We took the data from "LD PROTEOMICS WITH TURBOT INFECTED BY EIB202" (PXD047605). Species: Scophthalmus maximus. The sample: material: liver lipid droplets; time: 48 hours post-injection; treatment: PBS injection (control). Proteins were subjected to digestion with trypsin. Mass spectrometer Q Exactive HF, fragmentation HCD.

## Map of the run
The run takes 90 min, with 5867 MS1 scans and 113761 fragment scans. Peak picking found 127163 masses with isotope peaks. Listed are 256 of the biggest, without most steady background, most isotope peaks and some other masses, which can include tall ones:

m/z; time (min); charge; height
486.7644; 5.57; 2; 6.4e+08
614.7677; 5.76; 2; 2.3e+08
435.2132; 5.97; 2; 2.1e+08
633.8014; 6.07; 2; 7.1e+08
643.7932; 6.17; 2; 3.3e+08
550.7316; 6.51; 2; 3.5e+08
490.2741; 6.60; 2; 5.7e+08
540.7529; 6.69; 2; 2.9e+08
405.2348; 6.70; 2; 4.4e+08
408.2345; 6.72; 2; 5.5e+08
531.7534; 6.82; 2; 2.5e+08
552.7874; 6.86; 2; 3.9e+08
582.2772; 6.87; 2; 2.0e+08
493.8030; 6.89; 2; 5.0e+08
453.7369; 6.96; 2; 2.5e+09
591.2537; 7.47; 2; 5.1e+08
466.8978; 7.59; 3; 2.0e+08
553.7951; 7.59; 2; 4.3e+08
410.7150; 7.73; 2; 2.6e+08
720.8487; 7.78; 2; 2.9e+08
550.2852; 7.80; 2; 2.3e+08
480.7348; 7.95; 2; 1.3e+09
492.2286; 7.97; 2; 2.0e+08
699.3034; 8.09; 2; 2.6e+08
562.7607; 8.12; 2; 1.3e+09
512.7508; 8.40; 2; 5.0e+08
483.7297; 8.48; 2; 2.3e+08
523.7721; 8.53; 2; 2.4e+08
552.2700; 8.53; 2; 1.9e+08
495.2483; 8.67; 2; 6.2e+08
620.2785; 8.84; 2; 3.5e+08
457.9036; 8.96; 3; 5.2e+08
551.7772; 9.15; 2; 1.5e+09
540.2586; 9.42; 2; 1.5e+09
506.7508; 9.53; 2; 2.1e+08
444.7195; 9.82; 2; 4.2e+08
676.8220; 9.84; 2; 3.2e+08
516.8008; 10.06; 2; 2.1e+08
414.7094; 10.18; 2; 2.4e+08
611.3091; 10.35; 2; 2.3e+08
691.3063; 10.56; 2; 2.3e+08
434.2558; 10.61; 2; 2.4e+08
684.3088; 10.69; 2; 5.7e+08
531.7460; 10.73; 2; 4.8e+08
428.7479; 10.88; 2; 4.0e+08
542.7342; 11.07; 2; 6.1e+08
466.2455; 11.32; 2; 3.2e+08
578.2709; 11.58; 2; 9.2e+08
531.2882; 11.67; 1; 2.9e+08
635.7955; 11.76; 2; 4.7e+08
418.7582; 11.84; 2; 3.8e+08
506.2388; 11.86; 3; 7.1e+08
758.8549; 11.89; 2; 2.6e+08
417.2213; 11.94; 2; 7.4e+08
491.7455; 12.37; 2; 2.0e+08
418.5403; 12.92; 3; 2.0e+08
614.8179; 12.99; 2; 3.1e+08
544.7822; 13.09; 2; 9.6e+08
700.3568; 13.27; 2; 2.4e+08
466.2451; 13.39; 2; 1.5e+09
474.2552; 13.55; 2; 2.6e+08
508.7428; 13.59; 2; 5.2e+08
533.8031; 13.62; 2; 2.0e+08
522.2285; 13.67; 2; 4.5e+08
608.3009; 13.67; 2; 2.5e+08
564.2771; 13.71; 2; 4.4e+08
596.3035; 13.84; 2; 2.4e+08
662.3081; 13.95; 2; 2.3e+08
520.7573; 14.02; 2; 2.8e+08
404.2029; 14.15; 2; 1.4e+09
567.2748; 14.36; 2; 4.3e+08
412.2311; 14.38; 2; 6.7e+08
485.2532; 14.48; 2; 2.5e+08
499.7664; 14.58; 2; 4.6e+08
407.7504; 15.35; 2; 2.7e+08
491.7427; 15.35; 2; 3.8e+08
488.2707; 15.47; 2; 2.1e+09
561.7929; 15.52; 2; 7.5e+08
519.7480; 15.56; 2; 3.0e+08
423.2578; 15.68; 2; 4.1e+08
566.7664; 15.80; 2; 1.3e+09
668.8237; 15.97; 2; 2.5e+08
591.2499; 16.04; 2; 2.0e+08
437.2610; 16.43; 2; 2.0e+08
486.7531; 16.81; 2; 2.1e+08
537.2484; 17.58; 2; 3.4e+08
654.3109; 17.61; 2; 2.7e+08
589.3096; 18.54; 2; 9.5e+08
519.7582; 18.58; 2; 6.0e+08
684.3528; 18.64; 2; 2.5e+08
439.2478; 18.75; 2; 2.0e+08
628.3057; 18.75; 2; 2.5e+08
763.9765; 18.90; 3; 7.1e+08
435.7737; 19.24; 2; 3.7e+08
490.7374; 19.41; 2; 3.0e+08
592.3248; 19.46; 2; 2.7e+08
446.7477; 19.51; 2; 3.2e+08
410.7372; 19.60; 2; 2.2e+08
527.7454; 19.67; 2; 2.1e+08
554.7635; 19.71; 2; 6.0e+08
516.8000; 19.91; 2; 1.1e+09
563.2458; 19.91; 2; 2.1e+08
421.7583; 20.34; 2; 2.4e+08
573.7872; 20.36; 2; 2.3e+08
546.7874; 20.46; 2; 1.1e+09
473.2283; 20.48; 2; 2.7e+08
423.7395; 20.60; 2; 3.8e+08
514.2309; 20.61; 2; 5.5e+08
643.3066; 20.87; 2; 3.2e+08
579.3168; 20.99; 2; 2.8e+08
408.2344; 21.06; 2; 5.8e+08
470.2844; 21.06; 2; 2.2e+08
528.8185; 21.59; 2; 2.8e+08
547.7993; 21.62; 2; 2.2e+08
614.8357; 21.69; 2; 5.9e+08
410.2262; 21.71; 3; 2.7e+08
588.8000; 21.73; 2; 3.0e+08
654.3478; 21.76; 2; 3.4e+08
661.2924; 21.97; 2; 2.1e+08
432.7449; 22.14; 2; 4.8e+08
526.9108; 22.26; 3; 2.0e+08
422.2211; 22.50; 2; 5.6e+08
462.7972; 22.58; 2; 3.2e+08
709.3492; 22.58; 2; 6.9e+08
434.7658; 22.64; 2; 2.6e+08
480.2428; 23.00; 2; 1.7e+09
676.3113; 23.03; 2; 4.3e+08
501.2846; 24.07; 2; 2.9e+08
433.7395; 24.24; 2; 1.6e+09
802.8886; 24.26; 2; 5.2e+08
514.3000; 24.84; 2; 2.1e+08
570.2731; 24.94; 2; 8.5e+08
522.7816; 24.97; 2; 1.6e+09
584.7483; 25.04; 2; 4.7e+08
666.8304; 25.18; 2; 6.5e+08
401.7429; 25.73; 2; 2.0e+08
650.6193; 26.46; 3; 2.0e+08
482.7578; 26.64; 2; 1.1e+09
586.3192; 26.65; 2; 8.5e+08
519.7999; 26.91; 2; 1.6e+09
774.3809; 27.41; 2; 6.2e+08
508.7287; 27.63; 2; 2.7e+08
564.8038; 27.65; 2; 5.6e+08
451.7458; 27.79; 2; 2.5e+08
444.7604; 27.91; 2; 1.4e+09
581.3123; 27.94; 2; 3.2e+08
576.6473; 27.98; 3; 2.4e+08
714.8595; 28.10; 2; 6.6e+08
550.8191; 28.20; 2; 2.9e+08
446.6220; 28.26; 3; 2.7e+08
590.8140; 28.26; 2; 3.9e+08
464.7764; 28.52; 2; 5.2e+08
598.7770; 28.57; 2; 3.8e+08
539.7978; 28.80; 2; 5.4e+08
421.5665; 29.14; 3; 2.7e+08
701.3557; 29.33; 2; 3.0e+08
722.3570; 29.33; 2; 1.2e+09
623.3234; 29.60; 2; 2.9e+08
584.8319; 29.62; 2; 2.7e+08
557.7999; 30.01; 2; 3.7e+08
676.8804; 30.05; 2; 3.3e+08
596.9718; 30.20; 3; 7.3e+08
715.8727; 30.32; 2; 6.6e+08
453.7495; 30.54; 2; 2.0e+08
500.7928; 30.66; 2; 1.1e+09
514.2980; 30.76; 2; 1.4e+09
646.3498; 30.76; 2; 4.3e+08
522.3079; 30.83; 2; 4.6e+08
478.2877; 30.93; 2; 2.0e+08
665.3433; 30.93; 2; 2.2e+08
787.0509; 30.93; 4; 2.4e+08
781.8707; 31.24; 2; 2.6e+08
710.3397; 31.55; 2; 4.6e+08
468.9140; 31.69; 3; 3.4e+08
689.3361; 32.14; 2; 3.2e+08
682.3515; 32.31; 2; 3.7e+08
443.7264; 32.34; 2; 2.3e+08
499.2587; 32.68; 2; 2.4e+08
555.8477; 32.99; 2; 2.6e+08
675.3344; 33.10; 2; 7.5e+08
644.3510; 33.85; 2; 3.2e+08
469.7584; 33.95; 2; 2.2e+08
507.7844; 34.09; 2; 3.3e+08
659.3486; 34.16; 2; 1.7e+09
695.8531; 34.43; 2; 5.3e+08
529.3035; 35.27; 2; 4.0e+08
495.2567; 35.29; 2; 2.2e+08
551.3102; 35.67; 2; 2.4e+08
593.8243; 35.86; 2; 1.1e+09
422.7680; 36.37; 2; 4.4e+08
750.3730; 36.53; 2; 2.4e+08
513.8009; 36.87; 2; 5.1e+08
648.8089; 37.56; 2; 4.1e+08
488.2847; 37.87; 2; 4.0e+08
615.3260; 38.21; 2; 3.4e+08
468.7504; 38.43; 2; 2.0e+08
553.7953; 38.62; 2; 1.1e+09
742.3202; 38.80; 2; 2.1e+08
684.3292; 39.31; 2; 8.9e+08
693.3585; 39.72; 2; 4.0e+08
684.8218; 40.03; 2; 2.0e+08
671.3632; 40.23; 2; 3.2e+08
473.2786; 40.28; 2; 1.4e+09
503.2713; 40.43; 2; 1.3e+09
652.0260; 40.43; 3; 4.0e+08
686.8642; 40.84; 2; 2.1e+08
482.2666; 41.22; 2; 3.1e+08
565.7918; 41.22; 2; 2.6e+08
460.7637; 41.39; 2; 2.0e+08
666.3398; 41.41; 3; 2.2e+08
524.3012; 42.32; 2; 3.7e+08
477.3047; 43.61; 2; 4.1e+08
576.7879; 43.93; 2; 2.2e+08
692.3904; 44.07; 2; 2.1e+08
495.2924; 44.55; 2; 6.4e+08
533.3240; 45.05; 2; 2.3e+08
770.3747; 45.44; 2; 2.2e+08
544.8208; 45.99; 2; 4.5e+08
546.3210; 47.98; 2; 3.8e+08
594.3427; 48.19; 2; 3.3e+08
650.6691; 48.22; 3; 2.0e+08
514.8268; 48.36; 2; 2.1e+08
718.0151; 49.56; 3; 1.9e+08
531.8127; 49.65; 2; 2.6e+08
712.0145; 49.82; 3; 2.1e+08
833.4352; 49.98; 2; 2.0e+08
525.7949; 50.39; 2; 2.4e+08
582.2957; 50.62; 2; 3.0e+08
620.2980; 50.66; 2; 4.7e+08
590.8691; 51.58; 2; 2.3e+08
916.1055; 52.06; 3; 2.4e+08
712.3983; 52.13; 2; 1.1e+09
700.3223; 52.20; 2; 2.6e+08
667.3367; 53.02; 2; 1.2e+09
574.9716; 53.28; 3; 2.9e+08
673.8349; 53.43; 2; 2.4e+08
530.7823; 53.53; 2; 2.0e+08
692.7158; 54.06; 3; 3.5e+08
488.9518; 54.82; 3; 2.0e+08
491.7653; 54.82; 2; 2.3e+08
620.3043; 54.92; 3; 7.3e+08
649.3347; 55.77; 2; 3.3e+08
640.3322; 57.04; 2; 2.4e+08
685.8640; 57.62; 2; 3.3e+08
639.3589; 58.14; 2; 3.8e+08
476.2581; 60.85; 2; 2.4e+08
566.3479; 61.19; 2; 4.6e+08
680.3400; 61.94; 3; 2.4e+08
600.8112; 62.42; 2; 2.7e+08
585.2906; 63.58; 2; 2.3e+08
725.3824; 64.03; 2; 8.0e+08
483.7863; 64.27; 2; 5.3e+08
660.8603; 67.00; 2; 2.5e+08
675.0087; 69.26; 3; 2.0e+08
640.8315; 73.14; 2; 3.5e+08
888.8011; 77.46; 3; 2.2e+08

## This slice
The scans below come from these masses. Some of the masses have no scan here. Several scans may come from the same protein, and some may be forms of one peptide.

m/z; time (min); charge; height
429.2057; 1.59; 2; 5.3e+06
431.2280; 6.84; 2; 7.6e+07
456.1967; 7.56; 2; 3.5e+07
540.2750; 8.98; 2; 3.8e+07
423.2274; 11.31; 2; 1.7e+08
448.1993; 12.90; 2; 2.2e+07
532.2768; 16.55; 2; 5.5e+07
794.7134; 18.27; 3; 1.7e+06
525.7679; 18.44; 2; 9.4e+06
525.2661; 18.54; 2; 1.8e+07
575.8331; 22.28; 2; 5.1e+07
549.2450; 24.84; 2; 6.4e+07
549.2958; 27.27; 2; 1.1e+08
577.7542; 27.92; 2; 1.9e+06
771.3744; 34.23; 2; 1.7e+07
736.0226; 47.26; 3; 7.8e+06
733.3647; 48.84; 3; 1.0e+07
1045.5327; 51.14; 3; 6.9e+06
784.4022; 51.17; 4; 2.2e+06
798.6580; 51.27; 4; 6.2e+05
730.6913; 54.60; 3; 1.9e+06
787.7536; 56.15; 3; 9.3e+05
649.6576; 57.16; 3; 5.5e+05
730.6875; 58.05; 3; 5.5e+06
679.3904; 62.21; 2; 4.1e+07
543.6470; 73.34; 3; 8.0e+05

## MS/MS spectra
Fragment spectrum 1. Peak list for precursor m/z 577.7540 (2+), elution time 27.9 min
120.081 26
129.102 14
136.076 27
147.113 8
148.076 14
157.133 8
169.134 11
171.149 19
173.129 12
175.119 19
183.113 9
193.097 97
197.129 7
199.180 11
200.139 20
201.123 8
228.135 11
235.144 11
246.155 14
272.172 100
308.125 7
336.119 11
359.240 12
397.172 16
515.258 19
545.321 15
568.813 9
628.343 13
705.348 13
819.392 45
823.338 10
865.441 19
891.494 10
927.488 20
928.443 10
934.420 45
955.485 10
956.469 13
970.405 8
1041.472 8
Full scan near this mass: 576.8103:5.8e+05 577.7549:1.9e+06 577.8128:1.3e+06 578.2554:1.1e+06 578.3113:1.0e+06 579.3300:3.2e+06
Annotated peaks: a1 (193.10), y6 (819.39), y7 (934.42), Imm-Y (136.08), y1 (175.12), y4 (545.32), y2 (246.16), y5 (705.35), y3 (359.24), b2 (336.12), a2 (308.13)
Assignment: [Carbamidomethyl]-YDNC[Carbamidomethyl]WLAR (probable, 85%)

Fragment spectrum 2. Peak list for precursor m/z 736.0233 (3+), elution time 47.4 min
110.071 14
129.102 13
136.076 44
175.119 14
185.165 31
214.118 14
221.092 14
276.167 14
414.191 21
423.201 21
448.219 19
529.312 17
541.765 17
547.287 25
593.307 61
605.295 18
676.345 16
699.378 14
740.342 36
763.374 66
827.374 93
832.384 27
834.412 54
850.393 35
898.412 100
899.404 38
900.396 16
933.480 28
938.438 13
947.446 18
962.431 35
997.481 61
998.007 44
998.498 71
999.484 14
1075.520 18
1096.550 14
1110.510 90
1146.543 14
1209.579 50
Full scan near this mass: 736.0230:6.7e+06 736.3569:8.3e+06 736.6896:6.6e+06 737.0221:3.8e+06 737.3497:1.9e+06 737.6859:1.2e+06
Annotated peaks: y8 (898.41), y7 (827.37), b10 (1110.51), y7-CH4SO (763.37), y5 (593.31), y9 (997.48), y8-CH4SO (834.41), b11 (1209.58), Imm-Y (136.08), y6 (740.34), b8 (850.39), y9-CH4SO (933.48), b8-H2O (832.38), b5 (547.29), y7(2+) (414.19), y3 (423.20), b4 (448.22), b9 (947.45), y5-CH4SO (529.31), y6-CH4SO (676.35), y10 (1096.55), b2 (221.09), y2 (276.17), y1 (175.12)
Assignment: YGVQVTDSPYVVASM[Oxidation]GIM[Oxidation]TR (confident, 99%)

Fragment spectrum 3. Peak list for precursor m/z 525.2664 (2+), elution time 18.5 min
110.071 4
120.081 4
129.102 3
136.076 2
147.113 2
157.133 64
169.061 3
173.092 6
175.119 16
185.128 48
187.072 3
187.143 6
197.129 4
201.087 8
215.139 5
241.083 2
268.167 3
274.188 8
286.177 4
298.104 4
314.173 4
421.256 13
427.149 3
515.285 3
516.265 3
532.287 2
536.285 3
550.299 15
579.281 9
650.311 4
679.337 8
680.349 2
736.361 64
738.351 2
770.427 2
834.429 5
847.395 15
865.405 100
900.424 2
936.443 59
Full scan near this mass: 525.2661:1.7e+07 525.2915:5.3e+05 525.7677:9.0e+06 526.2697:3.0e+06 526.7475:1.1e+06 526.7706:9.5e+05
Annotated peaks: y7 (865.41), a2 (157.13), y6 (736.36), y8 (936.44), b2 (185.13), y1 (175.12), y4 (550.30), y7-H2O (847.40), y3 (421.26), y5 (679.34), int. AE (201.09), y2 (274.19), int. AE-CO (173.09), Imm-F (120.08), b3 (314.17), a3 (286.18), int. EG (187.07), int. EG-H2O (169.06), p-H2O(2+) (516.27), y4-H2O (532.29)
Assignment: LAEGEEFVR (confident, 99%)

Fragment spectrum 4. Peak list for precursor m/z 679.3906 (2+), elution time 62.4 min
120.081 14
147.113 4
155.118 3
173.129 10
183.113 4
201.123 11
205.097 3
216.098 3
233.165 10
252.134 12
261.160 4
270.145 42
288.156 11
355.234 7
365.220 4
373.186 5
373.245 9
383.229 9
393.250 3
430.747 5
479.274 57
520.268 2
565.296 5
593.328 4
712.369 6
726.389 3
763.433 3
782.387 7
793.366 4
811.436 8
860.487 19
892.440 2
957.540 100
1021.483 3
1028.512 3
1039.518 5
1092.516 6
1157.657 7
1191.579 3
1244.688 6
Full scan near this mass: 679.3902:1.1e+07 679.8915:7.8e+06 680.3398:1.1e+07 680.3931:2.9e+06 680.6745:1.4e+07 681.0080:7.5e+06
Annotated peaks: y9 (957.54), y9(2+) (479.27), b3-H2O (270.15), y8 (860.49), Imm-F (120.08), b3 (288.16), b2 (201.12), a2 (173.13), b4-H2O (383.23), y11 (1157.66), y12 (1244.69), int. PPAVAE (565.30), y8(2+) (430.75), b2-H2O (183.11), y1 (147.11), y5 (593.33), int. PPAV (365.22), y7 (763.43), y3 (393.25)
Assignment: ISSLPPAVAEFVK (confident, 99%)

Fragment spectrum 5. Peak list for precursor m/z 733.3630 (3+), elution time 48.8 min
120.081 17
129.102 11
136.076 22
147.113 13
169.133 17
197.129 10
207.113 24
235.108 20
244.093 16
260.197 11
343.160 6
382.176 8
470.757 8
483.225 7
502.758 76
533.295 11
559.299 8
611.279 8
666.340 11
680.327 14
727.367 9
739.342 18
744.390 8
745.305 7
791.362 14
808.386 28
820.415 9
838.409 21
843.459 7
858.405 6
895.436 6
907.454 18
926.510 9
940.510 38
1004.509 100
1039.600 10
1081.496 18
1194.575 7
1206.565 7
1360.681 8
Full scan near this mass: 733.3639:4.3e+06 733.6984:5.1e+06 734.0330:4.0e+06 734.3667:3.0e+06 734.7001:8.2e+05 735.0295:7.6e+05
Annotated peaks: y9 (1004.51), y9(2+) (502.76), y9-CH4SO (940.51), y7 (808.39), a2 (207.11), Imm-Y (136.08), b7 (838.41), b2 (235.11), y8 (907.45), b6 (739.34), b10 (1081.50), int. PV-CO (169.13), Imm-F (120.08), int. GAD (244.09), y7-NH3 (791.36), y6 (680.33), y1 (147.11), y5 (533.30), y2 (260.20), y1-H2O (129.10), int. PV (197.13), p-H2O(3+) (727.37), b5 (611.28), y13 (1360.68), b3 (382.18), y10(2+) (559.30), y9-CH4SO(2+) (470.76), y7-CH4SO (744.39), b11 (1194.58), y8-CH4SO (843.46), b4 (483.23), int. VGAD (343.16), b8 (895.44)
Assignment: AYFTQQVGADLPVQM[Oxidation]GSELK (confident, 99%)

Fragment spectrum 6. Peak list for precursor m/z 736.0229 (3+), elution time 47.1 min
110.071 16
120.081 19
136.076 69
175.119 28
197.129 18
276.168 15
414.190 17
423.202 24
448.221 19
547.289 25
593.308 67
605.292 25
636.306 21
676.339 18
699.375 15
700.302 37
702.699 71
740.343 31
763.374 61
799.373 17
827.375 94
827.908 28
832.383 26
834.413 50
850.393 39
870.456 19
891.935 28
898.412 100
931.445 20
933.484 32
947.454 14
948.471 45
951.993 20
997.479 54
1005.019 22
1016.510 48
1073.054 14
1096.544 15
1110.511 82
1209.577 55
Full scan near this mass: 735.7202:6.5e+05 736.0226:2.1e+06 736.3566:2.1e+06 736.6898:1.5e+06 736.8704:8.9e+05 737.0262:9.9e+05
The same precursor as scan 2 and at about the same time. Recurring here: that scan's y3, y5, y6, y7, y7(2+), y8, y9 and y10.
Annotated peaks: y8 (898.41), y7 (827.38), b10 (1110.51), Imm-Y (136.08), y5 (593.31), y7-CH4SO (763.37), b11 (1209.58), y9 (997.48), y8-CH4SO (834.41), b8 (850.39), y9-CH4SO (933.48), y6 (740.34), y1 (175.12), b8-H2O (832.38), b5 (547.29), y3 (423.20), b4 (448.22), y7(2+) (414.19), y2 (276.17), y10 (1096.54), b9 (947.45)
Assignment: YGVQVTDSPYVVASM[Oxidation]GIM[Oxidation]TR (confident, 99%)

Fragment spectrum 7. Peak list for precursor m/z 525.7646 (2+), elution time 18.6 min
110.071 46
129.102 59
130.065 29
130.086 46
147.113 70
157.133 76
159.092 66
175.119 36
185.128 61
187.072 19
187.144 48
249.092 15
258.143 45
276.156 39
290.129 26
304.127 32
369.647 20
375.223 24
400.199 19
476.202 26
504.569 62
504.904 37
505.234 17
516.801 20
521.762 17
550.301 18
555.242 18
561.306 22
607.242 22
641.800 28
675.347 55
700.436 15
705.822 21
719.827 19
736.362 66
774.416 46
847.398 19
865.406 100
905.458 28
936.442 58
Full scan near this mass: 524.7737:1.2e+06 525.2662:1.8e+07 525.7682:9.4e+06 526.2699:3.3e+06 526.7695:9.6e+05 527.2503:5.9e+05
Annotated peaks: y7 (865.41), a2 (157.13), y6 (736.36), b2 (185.13), y8 (936.44), y1 (175.12), y7-H2O (847.40), y4 (550.30)
Assignment: LAEGEEFVR with an M+1 precursor (probable, 90%)

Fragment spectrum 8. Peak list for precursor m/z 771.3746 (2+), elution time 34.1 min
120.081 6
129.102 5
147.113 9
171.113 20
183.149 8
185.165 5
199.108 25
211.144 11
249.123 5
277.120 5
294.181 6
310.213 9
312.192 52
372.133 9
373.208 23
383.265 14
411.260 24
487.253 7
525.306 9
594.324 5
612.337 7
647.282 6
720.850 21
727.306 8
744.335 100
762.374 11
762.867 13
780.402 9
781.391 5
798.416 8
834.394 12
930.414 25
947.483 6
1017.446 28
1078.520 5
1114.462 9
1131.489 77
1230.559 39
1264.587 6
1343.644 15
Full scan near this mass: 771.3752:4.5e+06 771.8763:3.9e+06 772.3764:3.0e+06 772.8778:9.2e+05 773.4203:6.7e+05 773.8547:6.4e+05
Annotated peaks: y6 (744.34), y9 (1131.49), b3 (312.19), y10 (1230.56), y8 (1017.45), y7 (930.41), b2 (199.11), b4 (411.26), y3 (373.21), y12(2+) (720.85), a2 (171.11), y11 (1343.64), a4 (383.27), p-NH3(2+) (762.87), int. PL (211.14), p-H2O(2+) (762.37), b7-H2O (780.40), b5 (525.31), int. PC[Carbamidomethyl]N (372.13), y1 (147.11), int. PLV (310.21), y9-NH3 (1114.46), int. PL-CO (183.15), y6-NH3 (727.31), b7 (798.42), y4 (487.25), b6 (612.34), b3-H2O (294.18), y5 (647.28), b6-H2O (594.32), y1-H2O (129.10), b7-NH3 (781.39)
Assignment: TPLVNSWPC[Carbamidomethyl]NPEK (confident, 99%)

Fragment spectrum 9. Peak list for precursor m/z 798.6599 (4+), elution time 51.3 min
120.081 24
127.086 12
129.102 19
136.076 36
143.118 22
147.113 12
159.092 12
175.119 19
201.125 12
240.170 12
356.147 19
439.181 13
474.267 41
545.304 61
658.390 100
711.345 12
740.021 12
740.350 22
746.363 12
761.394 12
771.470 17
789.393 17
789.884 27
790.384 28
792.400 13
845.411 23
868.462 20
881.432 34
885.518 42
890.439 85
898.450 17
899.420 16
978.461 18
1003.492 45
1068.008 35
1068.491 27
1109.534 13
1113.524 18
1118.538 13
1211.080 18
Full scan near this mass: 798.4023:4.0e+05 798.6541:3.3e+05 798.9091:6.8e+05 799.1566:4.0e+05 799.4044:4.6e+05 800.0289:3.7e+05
Annotated peaks: nothing assigned
Assignment: none found

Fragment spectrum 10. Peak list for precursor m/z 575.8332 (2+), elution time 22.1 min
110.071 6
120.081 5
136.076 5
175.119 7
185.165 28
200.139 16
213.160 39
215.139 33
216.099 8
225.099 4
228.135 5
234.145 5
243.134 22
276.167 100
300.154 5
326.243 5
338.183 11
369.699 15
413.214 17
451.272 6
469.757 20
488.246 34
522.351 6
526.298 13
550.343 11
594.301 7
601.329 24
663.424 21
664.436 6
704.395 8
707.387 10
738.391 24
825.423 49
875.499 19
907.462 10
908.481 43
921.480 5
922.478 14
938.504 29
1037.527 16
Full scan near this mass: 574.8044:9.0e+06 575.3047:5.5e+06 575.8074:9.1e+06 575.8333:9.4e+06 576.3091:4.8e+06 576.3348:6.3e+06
Annotated peaks: y2 (276.17), y7 (825.42), b2 (213.16), y4 (488.25), y8 (938.50), a2 (185.17), y5 (601.33), y6 (738.39), b6 (663.42), y8(2+) (469.76), b8 (875.50), y7(2+) (413.21), y6(2+) (369.70), y9(2+) (526.30), int. ISH (338.18), y1 (175.12), Imm-H (110.07), y8-NH3 (921.48), b3 (326.24), int. SH (225.10)
Assignment: VLISHLPDTR (confident, 99%)

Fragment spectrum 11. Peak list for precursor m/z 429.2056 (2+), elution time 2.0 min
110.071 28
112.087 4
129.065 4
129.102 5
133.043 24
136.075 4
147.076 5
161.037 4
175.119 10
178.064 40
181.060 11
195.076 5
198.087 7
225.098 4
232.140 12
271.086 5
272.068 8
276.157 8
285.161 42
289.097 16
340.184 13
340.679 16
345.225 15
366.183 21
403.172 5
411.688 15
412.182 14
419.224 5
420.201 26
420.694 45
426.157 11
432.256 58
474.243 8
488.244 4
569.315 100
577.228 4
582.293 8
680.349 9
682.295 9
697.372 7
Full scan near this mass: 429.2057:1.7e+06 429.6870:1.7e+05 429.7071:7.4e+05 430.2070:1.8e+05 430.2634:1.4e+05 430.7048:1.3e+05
Annotated peaks: y5 (569.32), y4 (432.26), p-NH3(2+) (420.69), y5(2+) (285.16), Imm-H (110.07), p-H2O(2+) (420.20), a1 (133.04), b2 (289.10), y6-NH3(2+) (340.68), y3 (345.23), y6-H2O(2+) (340.18), y2 (232.14), b3 (426.16), y1 (175.12), y6-NH3 (680.35), y5-H2O(2+) (276.16), b2-NH3 (272.07), y6 (697.37), b2-H2O (271.09), int. HS (225.10), Imm-R-NH3 (112.09)
Assignment: C[Carbamidomethyl]QHSLGR (confident, 99%)

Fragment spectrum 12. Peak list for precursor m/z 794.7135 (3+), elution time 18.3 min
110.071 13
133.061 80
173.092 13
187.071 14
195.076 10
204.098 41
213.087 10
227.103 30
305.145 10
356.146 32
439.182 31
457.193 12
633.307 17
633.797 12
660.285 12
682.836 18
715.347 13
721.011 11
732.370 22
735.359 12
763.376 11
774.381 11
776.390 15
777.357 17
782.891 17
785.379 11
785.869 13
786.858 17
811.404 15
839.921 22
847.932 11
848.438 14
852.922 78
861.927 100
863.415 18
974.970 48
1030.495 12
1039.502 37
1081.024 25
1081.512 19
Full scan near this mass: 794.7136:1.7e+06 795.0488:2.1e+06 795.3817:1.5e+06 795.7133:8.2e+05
Annotated peaks: b17(2+) (861.93), y1 (133.06), b17-H2O(2+) (852.92), b19(2+) (974.97), y2 (204.10), b20(2+) (1039.50), int. PEE (356.15), int. PE (227.10), b21-H2O(2+) (1081.02), b14(2+) (732.37), b21-NH3(2+) (1081.51), b13(2+) (682.84), b15(2+) (782.89), b12(2+) (633.31), b16(2+) (811.40), y2-NH3 (187.07), int. TA (173.09), Imm-H (110.07), b20-H2O(2+) (1030.50), int. TPEE (457.19), y6 (660.29), b15-NH3(2+) (774.38), y3 (305.15)
Assignment: GAVEEC[Carbamidomethyl]KPTGVHVVTGTPEETAN (probable, 90%)

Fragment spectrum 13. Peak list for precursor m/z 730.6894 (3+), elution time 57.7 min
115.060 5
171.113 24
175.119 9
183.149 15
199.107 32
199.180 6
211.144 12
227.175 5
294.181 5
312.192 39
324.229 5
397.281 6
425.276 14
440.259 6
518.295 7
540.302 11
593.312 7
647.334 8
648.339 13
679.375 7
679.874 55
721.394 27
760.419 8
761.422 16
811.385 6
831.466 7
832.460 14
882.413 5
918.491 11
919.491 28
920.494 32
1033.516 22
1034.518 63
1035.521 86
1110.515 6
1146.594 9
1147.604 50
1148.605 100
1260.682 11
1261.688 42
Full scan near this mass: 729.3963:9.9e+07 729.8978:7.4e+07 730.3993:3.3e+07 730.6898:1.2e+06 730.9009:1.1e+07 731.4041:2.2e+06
Relative to scan 6, the neutral mass is about 16.00 Da lighter. Shared peaks include scan 6's b10, y1 and y5. Shifted by that mass: that scan's y7 to 811.39, y8 to 882.41.
Annotated peaks: b6 (648.34), y1 (175.12), y5 (593.31), b10 (1110.52), y7 (811.39), y8 (882.41)
Assignment: YGVQVTDSPYVVASMGIM[Oxidation]TR (likely, 80%) / YGVQVTDSPYVVASM[Oxidation]GIMTR (unlikely, 5%)
Positional isomers that this scan does not fully resolve.
Probably mixed in: TPILDSALEETLR/2 at m/z 729.40, with b2 (199.11), b3 (312.19), b4 (425.28), y4 (518.30), b5 (540.30), y6 (760.42), y7 (831.47), y8 (918.49), y9 (1033.52)

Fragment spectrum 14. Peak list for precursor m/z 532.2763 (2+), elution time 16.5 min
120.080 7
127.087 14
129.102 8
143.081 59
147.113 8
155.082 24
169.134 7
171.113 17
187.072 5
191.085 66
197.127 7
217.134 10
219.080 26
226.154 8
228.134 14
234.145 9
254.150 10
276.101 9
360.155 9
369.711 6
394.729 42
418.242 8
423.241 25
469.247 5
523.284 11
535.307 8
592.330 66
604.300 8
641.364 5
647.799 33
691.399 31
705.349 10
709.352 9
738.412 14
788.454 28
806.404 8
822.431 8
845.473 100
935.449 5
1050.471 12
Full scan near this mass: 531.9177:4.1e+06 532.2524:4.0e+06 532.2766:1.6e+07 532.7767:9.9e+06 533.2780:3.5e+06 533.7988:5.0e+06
Annotated peaks: y9 (845.47), y6 (592.33), a2 (191.09), y8(2+) (394.73), y7 (691.40), y8 (788.45), b2 (219.08), y9(2+) (423.24), int. GP (155.08), int. GP-CO (127.09), int. GPV (254.15), b3 (276.10), y2 (234.15), y1 (147.11), y5 (535.31), y1-H2O (129.10), int. PV-CO (169.13), int. PV (197.13)
Assignment: SMGPVGSTLSK (confident, 99%)

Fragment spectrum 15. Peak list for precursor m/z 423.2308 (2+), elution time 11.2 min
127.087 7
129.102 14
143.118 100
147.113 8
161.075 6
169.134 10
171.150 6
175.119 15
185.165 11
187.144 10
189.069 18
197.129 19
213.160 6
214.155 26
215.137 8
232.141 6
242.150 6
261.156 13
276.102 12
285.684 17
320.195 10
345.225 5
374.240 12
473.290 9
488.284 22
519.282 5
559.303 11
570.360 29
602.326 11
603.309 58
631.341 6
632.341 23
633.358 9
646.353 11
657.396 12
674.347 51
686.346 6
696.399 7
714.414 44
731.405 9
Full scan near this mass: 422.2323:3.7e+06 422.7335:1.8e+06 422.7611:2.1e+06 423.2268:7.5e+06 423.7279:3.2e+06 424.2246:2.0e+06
Annotated peaks: y7 (714.41), y5 (570.36), b2 (189.07), y5(2+) (285.68), y1-H2O (129.10), y2 (261.16), y6 (657.40), b3 (276.10), y3 (374.24), y6-H2O(2+) (320.20), y1 (147.11), y7-H2O (696.40), a2 (161.08)
Assignment: MGSPVLNK (confident, 99%)

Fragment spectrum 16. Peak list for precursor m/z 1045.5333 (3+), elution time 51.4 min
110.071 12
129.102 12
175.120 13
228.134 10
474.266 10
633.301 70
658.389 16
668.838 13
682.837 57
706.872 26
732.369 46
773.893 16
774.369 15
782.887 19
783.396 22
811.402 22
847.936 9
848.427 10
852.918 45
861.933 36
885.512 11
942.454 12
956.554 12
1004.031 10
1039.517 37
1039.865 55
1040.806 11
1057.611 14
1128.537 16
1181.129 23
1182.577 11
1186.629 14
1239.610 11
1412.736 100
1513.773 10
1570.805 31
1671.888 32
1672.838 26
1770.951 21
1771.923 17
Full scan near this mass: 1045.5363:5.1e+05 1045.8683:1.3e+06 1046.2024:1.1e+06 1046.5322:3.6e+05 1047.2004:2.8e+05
Against scan 12, this peptide measures about 752.46 Da heavier. Shared peaks include that scan's b12(2+), b13(2+), b14(2+), b15(2+), b16(2+), b17(2+) and b20(2+). Shifted by that mass: that scan's y1 to 885.51 (y8 here), y2 to 956.55 (y9 here), y3 to 1057.61 (y10 here), y6 to 1412.74 (y13 here).
Annotated peaks: y13 (1412.74), b12(2+) (633.30), b13(2+) (682.84), p-NH3(3+) (1039.87), b14(2+) (732.37), b17-H2O(2+) (852.92), b20(2+) (1039.52), b17(2+) (861.93), y16 (1671.89), y15 (1570.81), y13(2+) (706.87), y23(2+) (1181.13), b15(2+) isotope (783.40), b16(2+) (811.40), y17 (1770.95), b15(2+) (782.89), b11 (1128.54), b15-H2O(2+) (773.89), y6 (658.39), b15-NH3(2+) (774.37), y11 (1186.63), y10 (1057.61), y1 (175.12), y9 (956.55), Imm-H (110.07), y8 (885.51), b23(2+) (1182.58), y14 (1513.77), y19(2+) (1004.03), y4 (474.27), b3 (228.13)
Assignment: GAVEEC[Carbamidomethyl]KPTGVHVVTGTPEETANILAGLER (confident, 99%)

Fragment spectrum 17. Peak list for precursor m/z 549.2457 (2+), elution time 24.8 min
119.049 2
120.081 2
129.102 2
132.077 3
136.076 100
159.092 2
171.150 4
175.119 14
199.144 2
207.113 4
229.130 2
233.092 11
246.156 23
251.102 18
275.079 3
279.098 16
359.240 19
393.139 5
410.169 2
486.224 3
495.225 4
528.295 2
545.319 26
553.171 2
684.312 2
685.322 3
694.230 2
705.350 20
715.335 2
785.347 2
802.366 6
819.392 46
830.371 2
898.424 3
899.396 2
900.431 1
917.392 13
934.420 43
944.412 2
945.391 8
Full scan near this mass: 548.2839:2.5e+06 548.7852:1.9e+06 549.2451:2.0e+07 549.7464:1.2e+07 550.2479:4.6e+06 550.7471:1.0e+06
Against scan 1, the neutral mass is about 57.02 Da lighter. Recurring here: scan 1's y1, y2, y3, y4, y5, y6 and y7. Shifted by that mass: scan 1's b2 to 279.10.
Annotated peaks: Imm-Y (136.08), y6 (819.39), y7 (934.42), y4 (545.32), y2 (246.16), y5 (705.35), y3 (359.24), a2 (251.10), b2 (279.10), y1 (175.12), y7-NH3 (917.39), y6-NH3 (802.37), b3 (393.14), int. NC[Carbamidomethyl] (275.08), Imm-W (159.09), b4 (553.17), y4-NH3 (528.30), y2-NH3 (229.13)
Assignment: YDNC[Carbamidomethyl]WLAR (confident, 99%)

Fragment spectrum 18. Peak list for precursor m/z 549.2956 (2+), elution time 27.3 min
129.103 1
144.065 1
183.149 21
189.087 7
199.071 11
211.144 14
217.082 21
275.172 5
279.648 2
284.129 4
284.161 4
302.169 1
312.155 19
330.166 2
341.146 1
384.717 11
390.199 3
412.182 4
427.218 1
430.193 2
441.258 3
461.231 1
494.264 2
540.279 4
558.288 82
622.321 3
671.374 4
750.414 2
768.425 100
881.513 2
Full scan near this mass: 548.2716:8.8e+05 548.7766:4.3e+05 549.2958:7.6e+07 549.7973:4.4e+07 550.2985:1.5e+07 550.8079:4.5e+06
Annotated peaks: y8 (768.43), y6 (558.29), int. IP-CO (183.15), b2 (217.08), b3-H2O (312.16), int. IP (211.14), b2-H2O (199.07), y8(2+) (384.72), a2 (189.09), y3 (275.17), y7 (671.37), y6-H2O (540.28), int. PADGA (412.18), y4 (390.20), y9(2+) (441.26), y6(2+) (279.65), int. PIPAD (494.26), y9 (881.51), y8-H2O (750.41), b3 (330.17), b4 (427.22), y5 (461.23), y1-H2O (129.10), a3 (302.17), int. PADG (341.15)
Assignment: DTIPIPADGAK (confident, 99%)

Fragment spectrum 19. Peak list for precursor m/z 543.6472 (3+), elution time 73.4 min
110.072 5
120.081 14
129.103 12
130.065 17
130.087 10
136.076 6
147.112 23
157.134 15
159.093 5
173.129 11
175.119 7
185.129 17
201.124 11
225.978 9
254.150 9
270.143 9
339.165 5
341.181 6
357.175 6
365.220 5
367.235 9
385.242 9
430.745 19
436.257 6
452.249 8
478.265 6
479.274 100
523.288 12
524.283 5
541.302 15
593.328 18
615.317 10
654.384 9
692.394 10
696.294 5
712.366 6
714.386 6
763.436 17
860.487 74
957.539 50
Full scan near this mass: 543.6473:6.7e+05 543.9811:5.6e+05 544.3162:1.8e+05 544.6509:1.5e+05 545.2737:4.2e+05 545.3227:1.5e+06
Relative to scan 4, the neutral mass is about 271.15 Da heavier. Shared peaks include that scan's y1, y5, y7, y8, y8(2+), y9 and y9(2+).
Annotated peaks: y9(2+) (479.27), y8 (860.49), y9 (957.54), y1 (147.11), y8(2+) (430.75), y5 (593.33), b2 (185.13), y7 (763.44), b6-H2O (541.30), a2 (157.13), Imm-F (120.08), y1-H2O (129.10), int. SI-CO (173.13), int. SI (201.12), y1-NH3 (130.09), int. PAVAEF (615.32), y6 (692.39), b4-H2O (367.24), b7-H2O (654.38), b4 (385.24), b3-H2O (254.15), int. PPAVA (436.26), y14-NH3(2+) (714.39), int. PPAV (365.22)
Assignment: LASISSLPPAVAEFVK (confident, 99%)

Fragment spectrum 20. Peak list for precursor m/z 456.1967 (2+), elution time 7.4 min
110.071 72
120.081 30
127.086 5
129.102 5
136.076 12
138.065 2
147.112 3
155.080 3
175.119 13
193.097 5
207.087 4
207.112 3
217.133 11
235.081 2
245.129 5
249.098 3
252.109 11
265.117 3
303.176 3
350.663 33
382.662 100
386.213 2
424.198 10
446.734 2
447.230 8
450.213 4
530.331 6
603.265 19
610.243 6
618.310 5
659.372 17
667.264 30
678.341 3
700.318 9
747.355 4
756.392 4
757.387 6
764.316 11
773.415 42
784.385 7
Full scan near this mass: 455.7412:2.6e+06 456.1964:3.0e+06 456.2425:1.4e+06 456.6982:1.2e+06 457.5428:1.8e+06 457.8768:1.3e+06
Annotated peaks: y7(2+) (382.66), y7-CH4SO(2+) (350.66), y6 (667.26), Imm-F (120.08), y6-CH4SO (603.27), y1 (175.12), y7 (764.32), a2 (217.13), p-CH4SO(2+) (424.20), y7-CH4SO (700.32), y5 (610.24), int. PG-CO (127.09), b2 (245.13), y4 (450.21), int. PG (155.08), y3 (303.18), y4-CH4SO (386.21)
Assignment: FPGC[Carbamidomethyl]M[Oxidation]AGR (confident, 99%)

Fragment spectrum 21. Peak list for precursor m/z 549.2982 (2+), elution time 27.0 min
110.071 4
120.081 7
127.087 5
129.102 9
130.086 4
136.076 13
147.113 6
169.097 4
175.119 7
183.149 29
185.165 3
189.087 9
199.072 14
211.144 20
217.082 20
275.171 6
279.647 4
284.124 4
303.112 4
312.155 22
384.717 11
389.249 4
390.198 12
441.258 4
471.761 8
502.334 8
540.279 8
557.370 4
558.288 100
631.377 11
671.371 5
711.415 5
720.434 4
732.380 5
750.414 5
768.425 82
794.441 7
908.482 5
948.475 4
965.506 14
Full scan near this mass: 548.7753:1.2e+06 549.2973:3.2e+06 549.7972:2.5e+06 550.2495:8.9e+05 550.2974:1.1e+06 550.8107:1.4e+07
The same precursor as scan 18 and at about the same time. The peaks in common include that scan's y3, y4, y6, y6(2+), y7, y8, y8(2+) and y9(2+).
Annotated peaks: y6 (558.29), y8 (768.43), int. IP-CO (183.15), b3-H2O (312.16), int. IP (211.14), b2 (217.08), b2-H2O (199.07), y4 (390.20), y8(2+) (384.72), y1-H2O (129.10), a2 (189.09), y6-H2O (540.28), y1 (147.11), y3 (275.17), y8-H2O (750.41), y7 (671.37), int. PAD (284.12), int. PA (169.10), y6(2+) (279.65), y1-NH3 (130.09), y9(2+) (441.26)
Assignment: DTIPIPADGAK (confident, 99%)
Probably mixed in: MGNYEILTR/2 at m/z 548.78, with y1 (175.12), b3 (303.11), y3 (389.25), y4 (502.33), y5 (631.38), y6 (794.44), y7 (908.48), y8 (965.51)

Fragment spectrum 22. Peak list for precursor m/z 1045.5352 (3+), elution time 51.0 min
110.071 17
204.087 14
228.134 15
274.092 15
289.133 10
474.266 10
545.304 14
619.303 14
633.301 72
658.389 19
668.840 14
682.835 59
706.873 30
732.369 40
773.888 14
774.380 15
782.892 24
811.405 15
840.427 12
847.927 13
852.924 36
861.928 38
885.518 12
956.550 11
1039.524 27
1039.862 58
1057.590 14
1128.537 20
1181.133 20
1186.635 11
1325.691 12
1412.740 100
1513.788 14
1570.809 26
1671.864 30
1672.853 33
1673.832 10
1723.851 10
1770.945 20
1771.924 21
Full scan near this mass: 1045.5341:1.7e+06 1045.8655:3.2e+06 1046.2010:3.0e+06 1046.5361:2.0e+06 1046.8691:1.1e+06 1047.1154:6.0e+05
Same precursor as scan 16 and at about the same time. Shared peaks include scan 16's y9, y11, y13, y13(2+), y14, y15, y16 and y23(2+).
Annotated peaks: y13 (1412.74), b12(2+) (633.30), b13(2+) (682.84), p-NH3(3+) (1039.86), b14(2+) (732.37), b17(2+) (861.93), b17-H2O(2+) (852.92), y13(2+) (706.87), y16 (1671.86), p-H2O(3+) (1039.52), y15 (1570.81), b15(2+) (782.89), y23(2+) (1181.13), b11 (1128.54), y6 (658.39), Imm-H (110.07), b16(2+) (811.41), b3 (228.13), b15-NH3(2+) (774.38), b15-H2O(2+) (773.89), y5 (545.30), y14 (1513.79), y8 (885.52), y11 (1186.64), y9 (956.55), y4 (474.27), int. C[Carbamidomethyl]K (289.13)
Assignment: GAVEEC[Carbamidomethyl]KPTGVHVVTGTPEETANILAGLER (confident, 99%)

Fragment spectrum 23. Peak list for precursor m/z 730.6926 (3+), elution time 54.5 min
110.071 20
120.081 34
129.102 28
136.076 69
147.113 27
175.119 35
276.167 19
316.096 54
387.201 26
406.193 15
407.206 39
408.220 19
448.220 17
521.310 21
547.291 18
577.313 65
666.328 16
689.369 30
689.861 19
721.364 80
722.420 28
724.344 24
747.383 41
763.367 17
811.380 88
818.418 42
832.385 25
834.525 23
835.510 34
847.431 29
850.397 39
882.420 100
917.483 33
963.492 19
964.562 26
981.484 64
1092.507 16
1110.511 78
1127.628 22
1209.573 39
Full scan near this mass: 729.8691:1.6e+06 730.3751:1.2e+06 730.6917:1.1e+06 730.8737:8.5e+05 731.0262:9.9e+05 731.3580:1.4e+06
Relative to scan 6, this peptide measures about 15.99 Da lighter. The peaks in common include that scan's b4, b5, b8, b10, b11, y1 and y2. Shifted by that mass, divided by the ion's charge: scan 6's y3 to 407.21, y5 to 577.31, y6 to 724.34, y7 to 811.38, y7(2+) to 406.19.
Annotated peaks: y8 (882.42), y7 (811.38), b10 (1110.51), Imm-Y (136.08), y5 (577.31), y9 (981.48), y8-CH4SO (818.42), y7-CH4SO (747.38), y3 (407.21), b8 (850.40), b11 (1209.57), y1 (175.12), y9-CH4SO (917.48), b8-H2O (832.39), y6 (724.34), y2 (276.17), b5 (547.29), b4 (448.22), b7 (763.37), b10-H2O (1092.51), y7(2+) (406.19)
Assignment: YGVQVTDSPYVVASM[Oxidation]GIMTR (confident, 99%)

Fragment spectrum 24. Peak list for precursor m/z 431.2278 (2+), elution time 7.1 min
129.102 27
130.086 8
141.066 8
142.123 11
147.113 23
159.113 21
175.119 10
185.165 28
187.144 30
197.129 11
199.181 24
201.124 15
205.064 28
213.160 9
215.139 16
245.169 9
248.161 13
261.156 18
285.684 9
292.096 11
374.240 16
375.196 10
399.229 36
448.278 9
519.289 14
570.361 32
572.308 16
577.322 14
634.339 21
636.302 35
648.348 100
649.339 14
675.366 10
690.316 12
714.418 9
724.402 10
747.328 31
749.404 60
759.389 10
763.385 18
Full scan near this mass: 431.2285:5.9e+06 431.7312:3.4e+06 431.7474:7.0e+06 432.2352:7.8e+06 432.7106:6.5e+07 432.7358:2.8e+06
Relative to scan 15, the neutral mass is about 15.99 Da heavier. The peaks in common include scan 15's y1, y2, y3, y5, y5(2+) and y7. Moved by the same mass: that scan's b2 to 205.06, b3 to 292.10.
Annotated peaks: p-CH4SO(2+) (399.23), y5 (570.36), b2 (205.06), y1-H2O (129.10), y1 (147.11), y2 (261.16), y3 (374.24), b3 (292.10), y7 (714.42), y5(2+) (285.68), y1-NH3 (130.09), b2-CH4SO (141.07)
Assignment: M[Oxidation]GSPVLNK (confident, 99%)

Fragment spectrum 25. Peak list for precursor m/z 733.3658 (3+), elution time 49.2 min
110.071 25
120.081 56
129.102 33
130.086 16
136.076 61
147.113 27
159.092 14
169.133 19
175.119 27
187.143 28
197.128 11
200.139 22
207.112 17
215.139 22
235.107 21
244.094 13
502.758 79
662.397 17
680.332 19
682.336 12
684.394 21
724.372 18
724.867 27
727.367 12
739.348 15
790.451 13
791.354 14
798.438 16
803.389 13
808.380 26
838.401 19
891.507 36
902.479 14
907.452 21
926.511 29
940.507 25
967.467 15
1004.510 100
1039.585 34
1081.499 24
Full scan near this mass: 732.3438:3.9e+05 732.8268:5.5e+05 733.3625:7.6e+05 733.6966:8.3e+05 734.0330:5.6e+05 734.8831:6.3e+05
The same precursor as scan 5 and at about the same time. Shared peaks include scan 5's b7, b10, y1, y6, y7, y8, y9 and y9(2+).
Annotated peaks: y9 (1004.51), y9(2+) (502.76), Imm-Y (136.08), Imm-F (120.08), y1-H2O (129.10), y1 (147.11), y7 (808.38), y9-CH4SO (940.51), b10 (1081.50), b2 (235.11), y8 (907.45), int. PV-CO (169.13), b7 (838.40), y6 (680.33), a2 (207.11), y1-NH3 (130.09), b6 (739.35), y7-NH3 (791.35), int. GAD (244.09), p-H2O(3+) (727.37), int. PV (197.13)
Assignment: AYFTQQVGADLPVQM[Oxidation]GSELK (probable, 90%)

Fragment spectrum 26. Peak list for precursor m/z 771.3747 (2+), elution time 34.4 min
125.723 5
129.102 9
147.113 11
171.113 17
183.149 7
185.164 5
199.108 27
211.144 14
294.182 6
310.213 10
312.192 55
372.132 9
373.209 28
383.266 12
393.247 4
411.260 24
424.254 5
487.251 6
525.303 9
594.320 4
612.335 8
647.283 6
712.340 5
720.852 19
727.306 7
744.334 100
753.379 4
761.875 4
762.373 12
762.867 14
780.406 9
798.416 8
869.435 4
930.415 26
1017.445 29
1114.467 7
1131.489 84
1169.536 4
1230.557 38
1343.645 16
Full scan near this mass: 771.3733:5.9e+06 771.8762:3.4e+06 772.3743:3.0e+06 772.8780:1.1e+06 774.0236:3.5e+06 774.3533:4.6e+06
The same precursor as scan 8 and at about the same time. Shared peaks include that scan's y5, y6, y7, y8, y9, y10, y11 and y12(2+).
Annotated peaks: y6 (744.33), y9 (1131.49), b3 (312.19), y10 (1230.56), y8 (1017.45), y3 (373.21), b2 (199.11), y7 (930.42), b4 (411.26), y12(2+) (720.85), a2 (171.11), y11 (1343.65), int. PL (211.14), p-NH3(2+) (762.87), a4 (383.27), p-H2O(2+) (762.37), y1 (147.11), int. PLV (310.21), int. PC[Carbamidomethyl]N (372.13), b7-H2O (780.41), y1-H2O (129.10), b5 (525.30), b7 (798.42), b6 (612.34), int. PL-CO (183.15), y9-NH3 (1114.47), y6-NH3 (727.31), y4 (487.25), y5 (647.28), b3-H2O (294.18), y12-NH3(2+) (712.34), int. PLVN (424.25), b6-H2O (594.32), b10 (1169.54), b4-H2O (393.25)
Assignment: TPLVNSWPC[Carbamidomethyl]NPEK (confident, 99%)

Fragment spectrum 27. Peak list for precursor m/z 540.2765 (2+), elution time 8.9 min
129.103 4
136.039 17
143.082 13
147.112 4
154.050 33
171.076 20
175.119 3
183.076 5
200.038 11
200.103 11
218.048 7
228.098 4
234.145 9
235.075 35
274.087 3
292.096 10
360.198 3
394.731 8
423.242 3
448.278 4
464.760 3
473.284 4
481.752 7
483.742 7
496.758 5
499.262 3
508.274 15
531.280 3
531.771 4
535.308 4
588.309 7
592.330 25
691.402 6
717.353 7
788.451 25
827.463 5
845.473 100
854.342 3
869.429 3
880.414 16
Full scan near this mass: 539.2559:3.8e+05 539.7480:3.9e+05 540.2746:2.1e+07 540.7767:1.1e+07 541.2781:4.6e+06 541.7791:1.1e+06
Against scan 14, this peptide measures about 16.00 Da heavier. Shared peaks include scan 14's y2, y5, y6, y7, y8, y8(2+), y9 and y9(2+). Shifted by that mass: scan 14's b2 to 235.08, b3 to 292.10.
Annotated peaks: y9 (845.47), b2 (235.08), y8 (788.45), y6 (592.33), b2-CH4SO (171.08), p-CH4SO(2+) (508.27), b3 (292.10), y2 (234.15), y8(2+) (394.73), y7 (691.40), y10(2+) (496.76), y9-H2O (827.46), y1 (147.11), y5 (535.31), b3-CH4SO (228.10), y1-H2O (129.10), y4 (448.28), y9(2+) (423.24), y10-CH4SO(2+) (464.76), b3-H2O (274.09)
Assignment: SM[Oxidation]GPVGSTLSK (confident, 99%)

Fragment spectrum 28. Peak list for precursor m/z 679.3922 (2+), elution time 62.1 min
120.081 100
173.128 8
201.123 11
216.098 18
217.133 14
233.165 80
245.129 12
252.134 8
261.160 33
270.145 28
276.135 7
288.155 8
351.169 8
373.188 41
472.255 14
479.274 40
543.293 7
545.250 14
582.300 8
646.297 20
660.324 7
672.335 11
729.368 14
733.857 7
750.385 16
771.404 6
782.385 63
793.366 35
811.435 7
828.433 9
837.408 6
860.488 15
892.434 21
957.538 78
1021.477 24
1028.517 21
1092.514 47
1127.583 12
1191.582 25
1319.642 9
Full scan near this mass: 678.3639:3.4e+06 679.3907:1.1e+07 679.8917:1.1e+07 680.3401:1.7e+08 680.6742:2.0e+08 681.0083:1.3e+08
The same precursor as scan 4 and at about the same time. Shared peaks include scan 4's b2, b3, y8, y9 and y9(2+).
Annotated peaks: Imm-F (120.08), y9 (957.54), y9(2+) (479.27), b3-H2O (270.15), y8 (860.49), b2 (201.12), a2 (173.13), b3 (288.16)
Assignment: ISSLPPAVAEFVK (likely, 70%)

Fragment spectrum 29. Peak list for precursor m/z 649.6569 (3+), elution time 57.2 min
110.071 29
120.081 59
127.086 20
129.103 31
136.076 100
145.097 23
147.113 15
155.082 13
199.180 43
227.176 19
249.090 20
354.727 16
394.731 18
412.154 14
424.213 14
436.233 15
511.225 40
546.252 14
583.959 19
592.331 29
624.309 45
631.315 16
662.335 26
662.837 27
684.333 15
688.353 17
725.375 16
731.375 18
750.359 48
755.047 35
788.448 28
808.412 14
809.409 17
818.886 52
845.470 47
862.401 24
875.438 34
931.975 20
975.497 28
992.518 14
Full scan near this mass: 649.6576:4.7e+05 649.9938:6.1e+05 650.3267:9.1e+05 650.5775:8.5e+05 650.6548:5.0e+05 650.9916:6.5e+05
Compared with scan 27, this peptide measures about 867.41 Da heavier. Shared peaks include scan 27's y1, y6, y8, y8(2+) and y9.
Annotated peaks: Imm-Y (136.08), Imm-F (120.08), y9 (845.47), b5 (624.31), b4 (511.23), y1-H2O (129.10), y6 (592.33), y10-NH3 (975.50), y8 (788.45), y13(2+) isotope (662.84), y13(2+) (662.34), int. GP-CO (127.09), b2 (249.09), y8(2+) (394.73), y1 (147.11), y10 (992.52), b3 (412.15), int. GP (155.08)
Assignment: TM[Oxidation]YVIPFSM[Oxidation]GPVGSTLSK (confident, 99%)

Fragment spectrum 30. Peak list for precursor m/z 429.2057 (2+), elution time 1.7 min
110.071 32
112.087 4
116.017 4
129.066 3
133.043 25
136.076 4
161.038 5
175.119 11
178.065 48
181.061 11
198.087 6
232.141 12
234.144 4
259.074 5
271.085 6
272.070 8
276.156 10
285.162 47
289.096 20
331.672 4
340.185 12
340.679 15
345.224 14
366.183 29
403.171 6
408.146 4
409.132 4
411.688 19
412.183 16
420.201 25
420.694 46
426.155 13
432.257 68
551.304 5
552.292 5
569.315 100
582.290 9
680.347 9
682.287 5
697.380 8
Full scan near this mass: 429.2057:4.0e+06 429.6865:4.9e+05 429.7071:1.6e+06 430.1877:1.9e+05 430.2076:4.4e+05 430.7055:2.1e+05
Same precursor as scan 11 and at about the same time. The peaks in common include scan 11's b3, y1, y2, y3, y4, y5, y5(2+) and y6.
Annotated peaks: y5 (569.32), y4 (432.26), y5(2+) (285.16), p-NH3(2+) (420.69), Imm-H (110.07), a1 (133.04), p-H2O(2+) (420.20), b2 (289.10), y6-NH3(2+) (340.68), y3 (345.22), b3 (426.16), y2 (232.14), y6-H2O(2+) (340.19), y1 (175.12), y5-H2O(2+) (276.16), y6-NH3 (680.35), b2-NH3 (272.07), y6 (697.38), b2-H2O (271.09), y5-H2O (551.30), y5-NH3 (552.29), b3-H2O (408.15), Imm-R-NH3 (112.09), b3-NH3 (409.13)
Assignment: C[Carbamidomethyl]QHSLGR (confident, 99%)

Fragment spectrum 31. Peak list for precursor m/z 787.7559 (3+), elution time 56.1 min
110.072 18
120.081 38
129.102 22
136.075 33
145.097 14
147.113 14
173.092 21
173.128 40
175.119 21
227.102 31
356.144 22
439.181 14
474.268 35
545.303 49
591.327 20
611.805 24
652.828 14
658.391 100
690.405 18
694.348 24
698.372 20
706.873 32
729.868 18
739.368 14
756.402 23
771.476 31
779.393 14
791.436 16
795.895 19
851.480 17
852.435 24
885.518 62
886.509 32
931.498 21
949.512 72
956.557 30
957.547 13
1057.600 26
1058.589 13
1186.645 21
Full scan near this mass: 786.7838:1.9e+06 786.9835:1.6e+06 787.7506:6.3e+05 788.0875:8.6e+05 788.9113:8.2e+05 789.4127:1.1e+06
Relative to scan 16, this peptide measures about 773.33 Da lighter. Recurring here: that scan's y1, y4, y6, y8, y9, y10, y11 and y13(2+). Moved by the same mass, divided by the ion's charge: scan 16's b23(2+) to 795.90 (b16(2+) here).
Annotated peaks: y6 (658.39), b10 (949.51), y8 (885.52), y5 (545.30), y4 (474.27), y13(2+) (706.87), int. PE (227.10), y7 (771.48), y9 (956.56), y10 (1057.60), b14-H2O(2+) (694.35), b17(2+) (852.44), int. PEE (356.14), y1 (175.12), b10-H2O (931.50), int. TA (173.09), y11 (1186.65), b6 (591.33), b16(2+) (795.90), b15-H2O(2+) (729.87), Imm-H (110.07), b8 (791.44), int. TA-CO (145.10), b13(2+) (652.83)
Assignment: PTGVHVVTGTPEETANILAGLER (confident, 99%)

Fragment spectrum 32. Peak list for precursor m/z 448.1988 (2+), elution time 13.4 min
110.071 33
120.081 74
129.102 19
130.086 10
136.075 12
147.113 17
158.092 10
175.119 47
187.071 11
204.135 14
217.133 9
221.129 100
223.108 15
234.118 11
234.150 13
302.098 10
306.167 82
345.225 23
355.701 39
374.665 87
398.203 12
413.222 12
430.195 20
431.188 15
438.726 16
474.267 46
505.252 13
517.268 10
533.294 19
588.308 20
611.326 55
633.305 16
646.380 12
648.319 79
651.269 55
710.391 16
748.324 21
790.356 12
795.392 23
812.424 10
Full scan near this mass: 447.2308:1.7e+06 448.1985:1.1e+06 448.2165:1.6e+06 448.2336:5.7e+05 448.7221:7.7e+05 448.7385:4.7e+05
Compared with scan 20, this peptide measures about 16.00 Da lighter. The peaks in common include that scan's y1. Shifted by that mass, divided by the ion's charge: scan 20's y6 to 651.27, y7 to 748.32, y7(2+) to 374.67.
Annotated peaks: y7(2+) (374.67), Imm-F (120.08), y6 (651.27), y1 (175.12), y7 (748.32), y1-NH3 (158.09), a2 (217.13)
Assignment: FPGC[Carbamidomethyl]MAGR (probable, 90%)

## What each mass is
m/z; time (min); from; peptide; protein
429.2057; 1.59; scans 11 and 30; C[Carbamidomethyl]QHSLGR; phosphoenolpyruvate carboxykinase (GTP) (T1RKJ4)
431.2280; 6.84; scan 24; M[Oxidation]GSPVLNK; phosphoenolpyruvate carboxykinase (GTP) (T1RKJ4)
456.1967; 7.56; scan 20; FPGC[Carbamidomethyl]M[Oxidation]AGR; phosphoenolpyruvate carboxykinase (GTP) (T1RKJ4)
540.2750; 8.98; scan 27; SM[Oxidation]GPVGSTLSK; phosphoenolpyruvate carboxykinase (GTP) (T1RKJ4)
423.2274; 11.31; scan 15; MGSPVLNK; phosphoenolpyruvate carboxykinase (GTP) (T1RKJ4)
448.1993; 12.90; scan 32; FPGC[Carbamidomethyl]MAGR; phosphoenolpyruvate carboxykinase (GTP) (T1RKJ4)
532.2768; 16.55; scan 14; SMGPVGSTLSK; phosphoenolpyruvate carboxykinase (GTP) (T1RKJ4)
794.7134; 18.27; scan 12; GAVEEC[Carbamidomethyl]KPTGVHVVTGTPEETAN; phosphoenolpyruvate carboxykinase (GTP) (T1RKJ4)
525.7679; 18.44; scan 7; LAEGEEFVR with an M+1 precursor; phosphoenolpyruvate carboxykinase (GTP) (T1RKJ4)
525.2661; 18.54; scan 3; LAEGEEFVR; phosphoenolpyruvate carboxykinase (GTP) (T1RKJ4)
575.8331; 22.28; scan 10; VLISHLPDTR; phosphoenolpyruvate carboxykinase (GTP) (T1RKJ4)
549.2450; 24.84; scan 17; YDNC[Carbamidomethyl]WLAR; phosphoenolpyruvate carboxykinase (GTP) (T1RKJ4)
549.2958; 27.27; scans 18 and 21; DTIPIPADGAK; phosphoenolpyruvate carboxykinase (GTP) (T1RKJ4)
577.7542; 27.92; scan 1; [Carbamidomethyl]-YDNC[Carbamidomethyl]WLAR; phosphoenolpyruvate carboxykinase (GTP) (T1RKJ4)
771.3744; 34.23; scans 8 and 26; TPLVNSWPC[Carbamidomethyl]NPEK; phosphoenolpyruvate carboxykinase (GTP) (T1RKJ4)
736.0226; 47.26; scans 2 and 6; YGVQVTDSPYVVASM[Oxidation]GIM[Oxidation]TR; phosphoenolpyruvate carboxykinase (GTP) (T1RKJ4)
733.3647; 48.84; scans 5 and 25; AYFTQQVGADLPVQM[Oxidation]GSELK; a variant or close relative of phosphoenolpyruvate carboxykinase (GTP) (T1RKJ4)
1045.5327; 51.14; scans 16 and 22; GAVEEC[Carbamidomethyl]KPTGVHVVTGTPEETANILAGLER; phosphoenolpyruvate carboxykinase (GTP) (T1RKJ4)
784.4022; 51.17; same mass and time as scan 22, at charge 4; GAVEEC[Carbamidomethyl]KPTGVHVVTGTPEETANILAGLER; phosphoenolpyruvate carboxykinase (GTP) (T1RKJ4)
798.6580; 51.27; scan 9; unassigned; -
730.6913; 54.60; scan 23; YGVQVTDSPYVVASM[Oxidation]GIMTR; phosphoenolpyruvate carboxykinase (GTP) (T1RKJ4)
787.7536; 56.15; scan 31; PTGVHVVTGTPEETANILAGLER; phosphoenolpyruvate carboxykinase (GTP) (T1RKJ4)
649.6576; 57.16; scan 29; TM[Oxidation]YVIPFSM[Oxidation]GPVGSTLSK; phosphoenolpyruvate carboxykinase (GTP) (T1RKJ4)
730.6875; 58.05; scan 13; YGVQVTDSPYVVASMGIM[Oxidation]TR (site uncertain); phosphoenolpyruvate carboxykinase (GTP) (T1RKJ4)
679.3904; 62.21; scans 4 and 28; ISSLPPAVAEFVK; phosphoenolpyruvate carboxykinase (GTP) (T1RKJ4)
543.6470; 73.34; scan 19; LASISSLPPAVAEFVK; phosphoenolpyruvate carboxykinase (GTP) (T1RKJ4)

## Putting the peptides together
- Scans 1, 2, 3, 4, 5, 6, 7, 8, 10, 11, 12, 13, 14, 15, 16, 17, 18, 19, 20, 21, 22, 23, 24, 25, 26, 27, 29, 30, 31 and 32: 17 peptides of phosphoenolpyruvate carboxykinase (GTP) (T1RKJ4) or of its close relatives. Scan 28 may belong here too.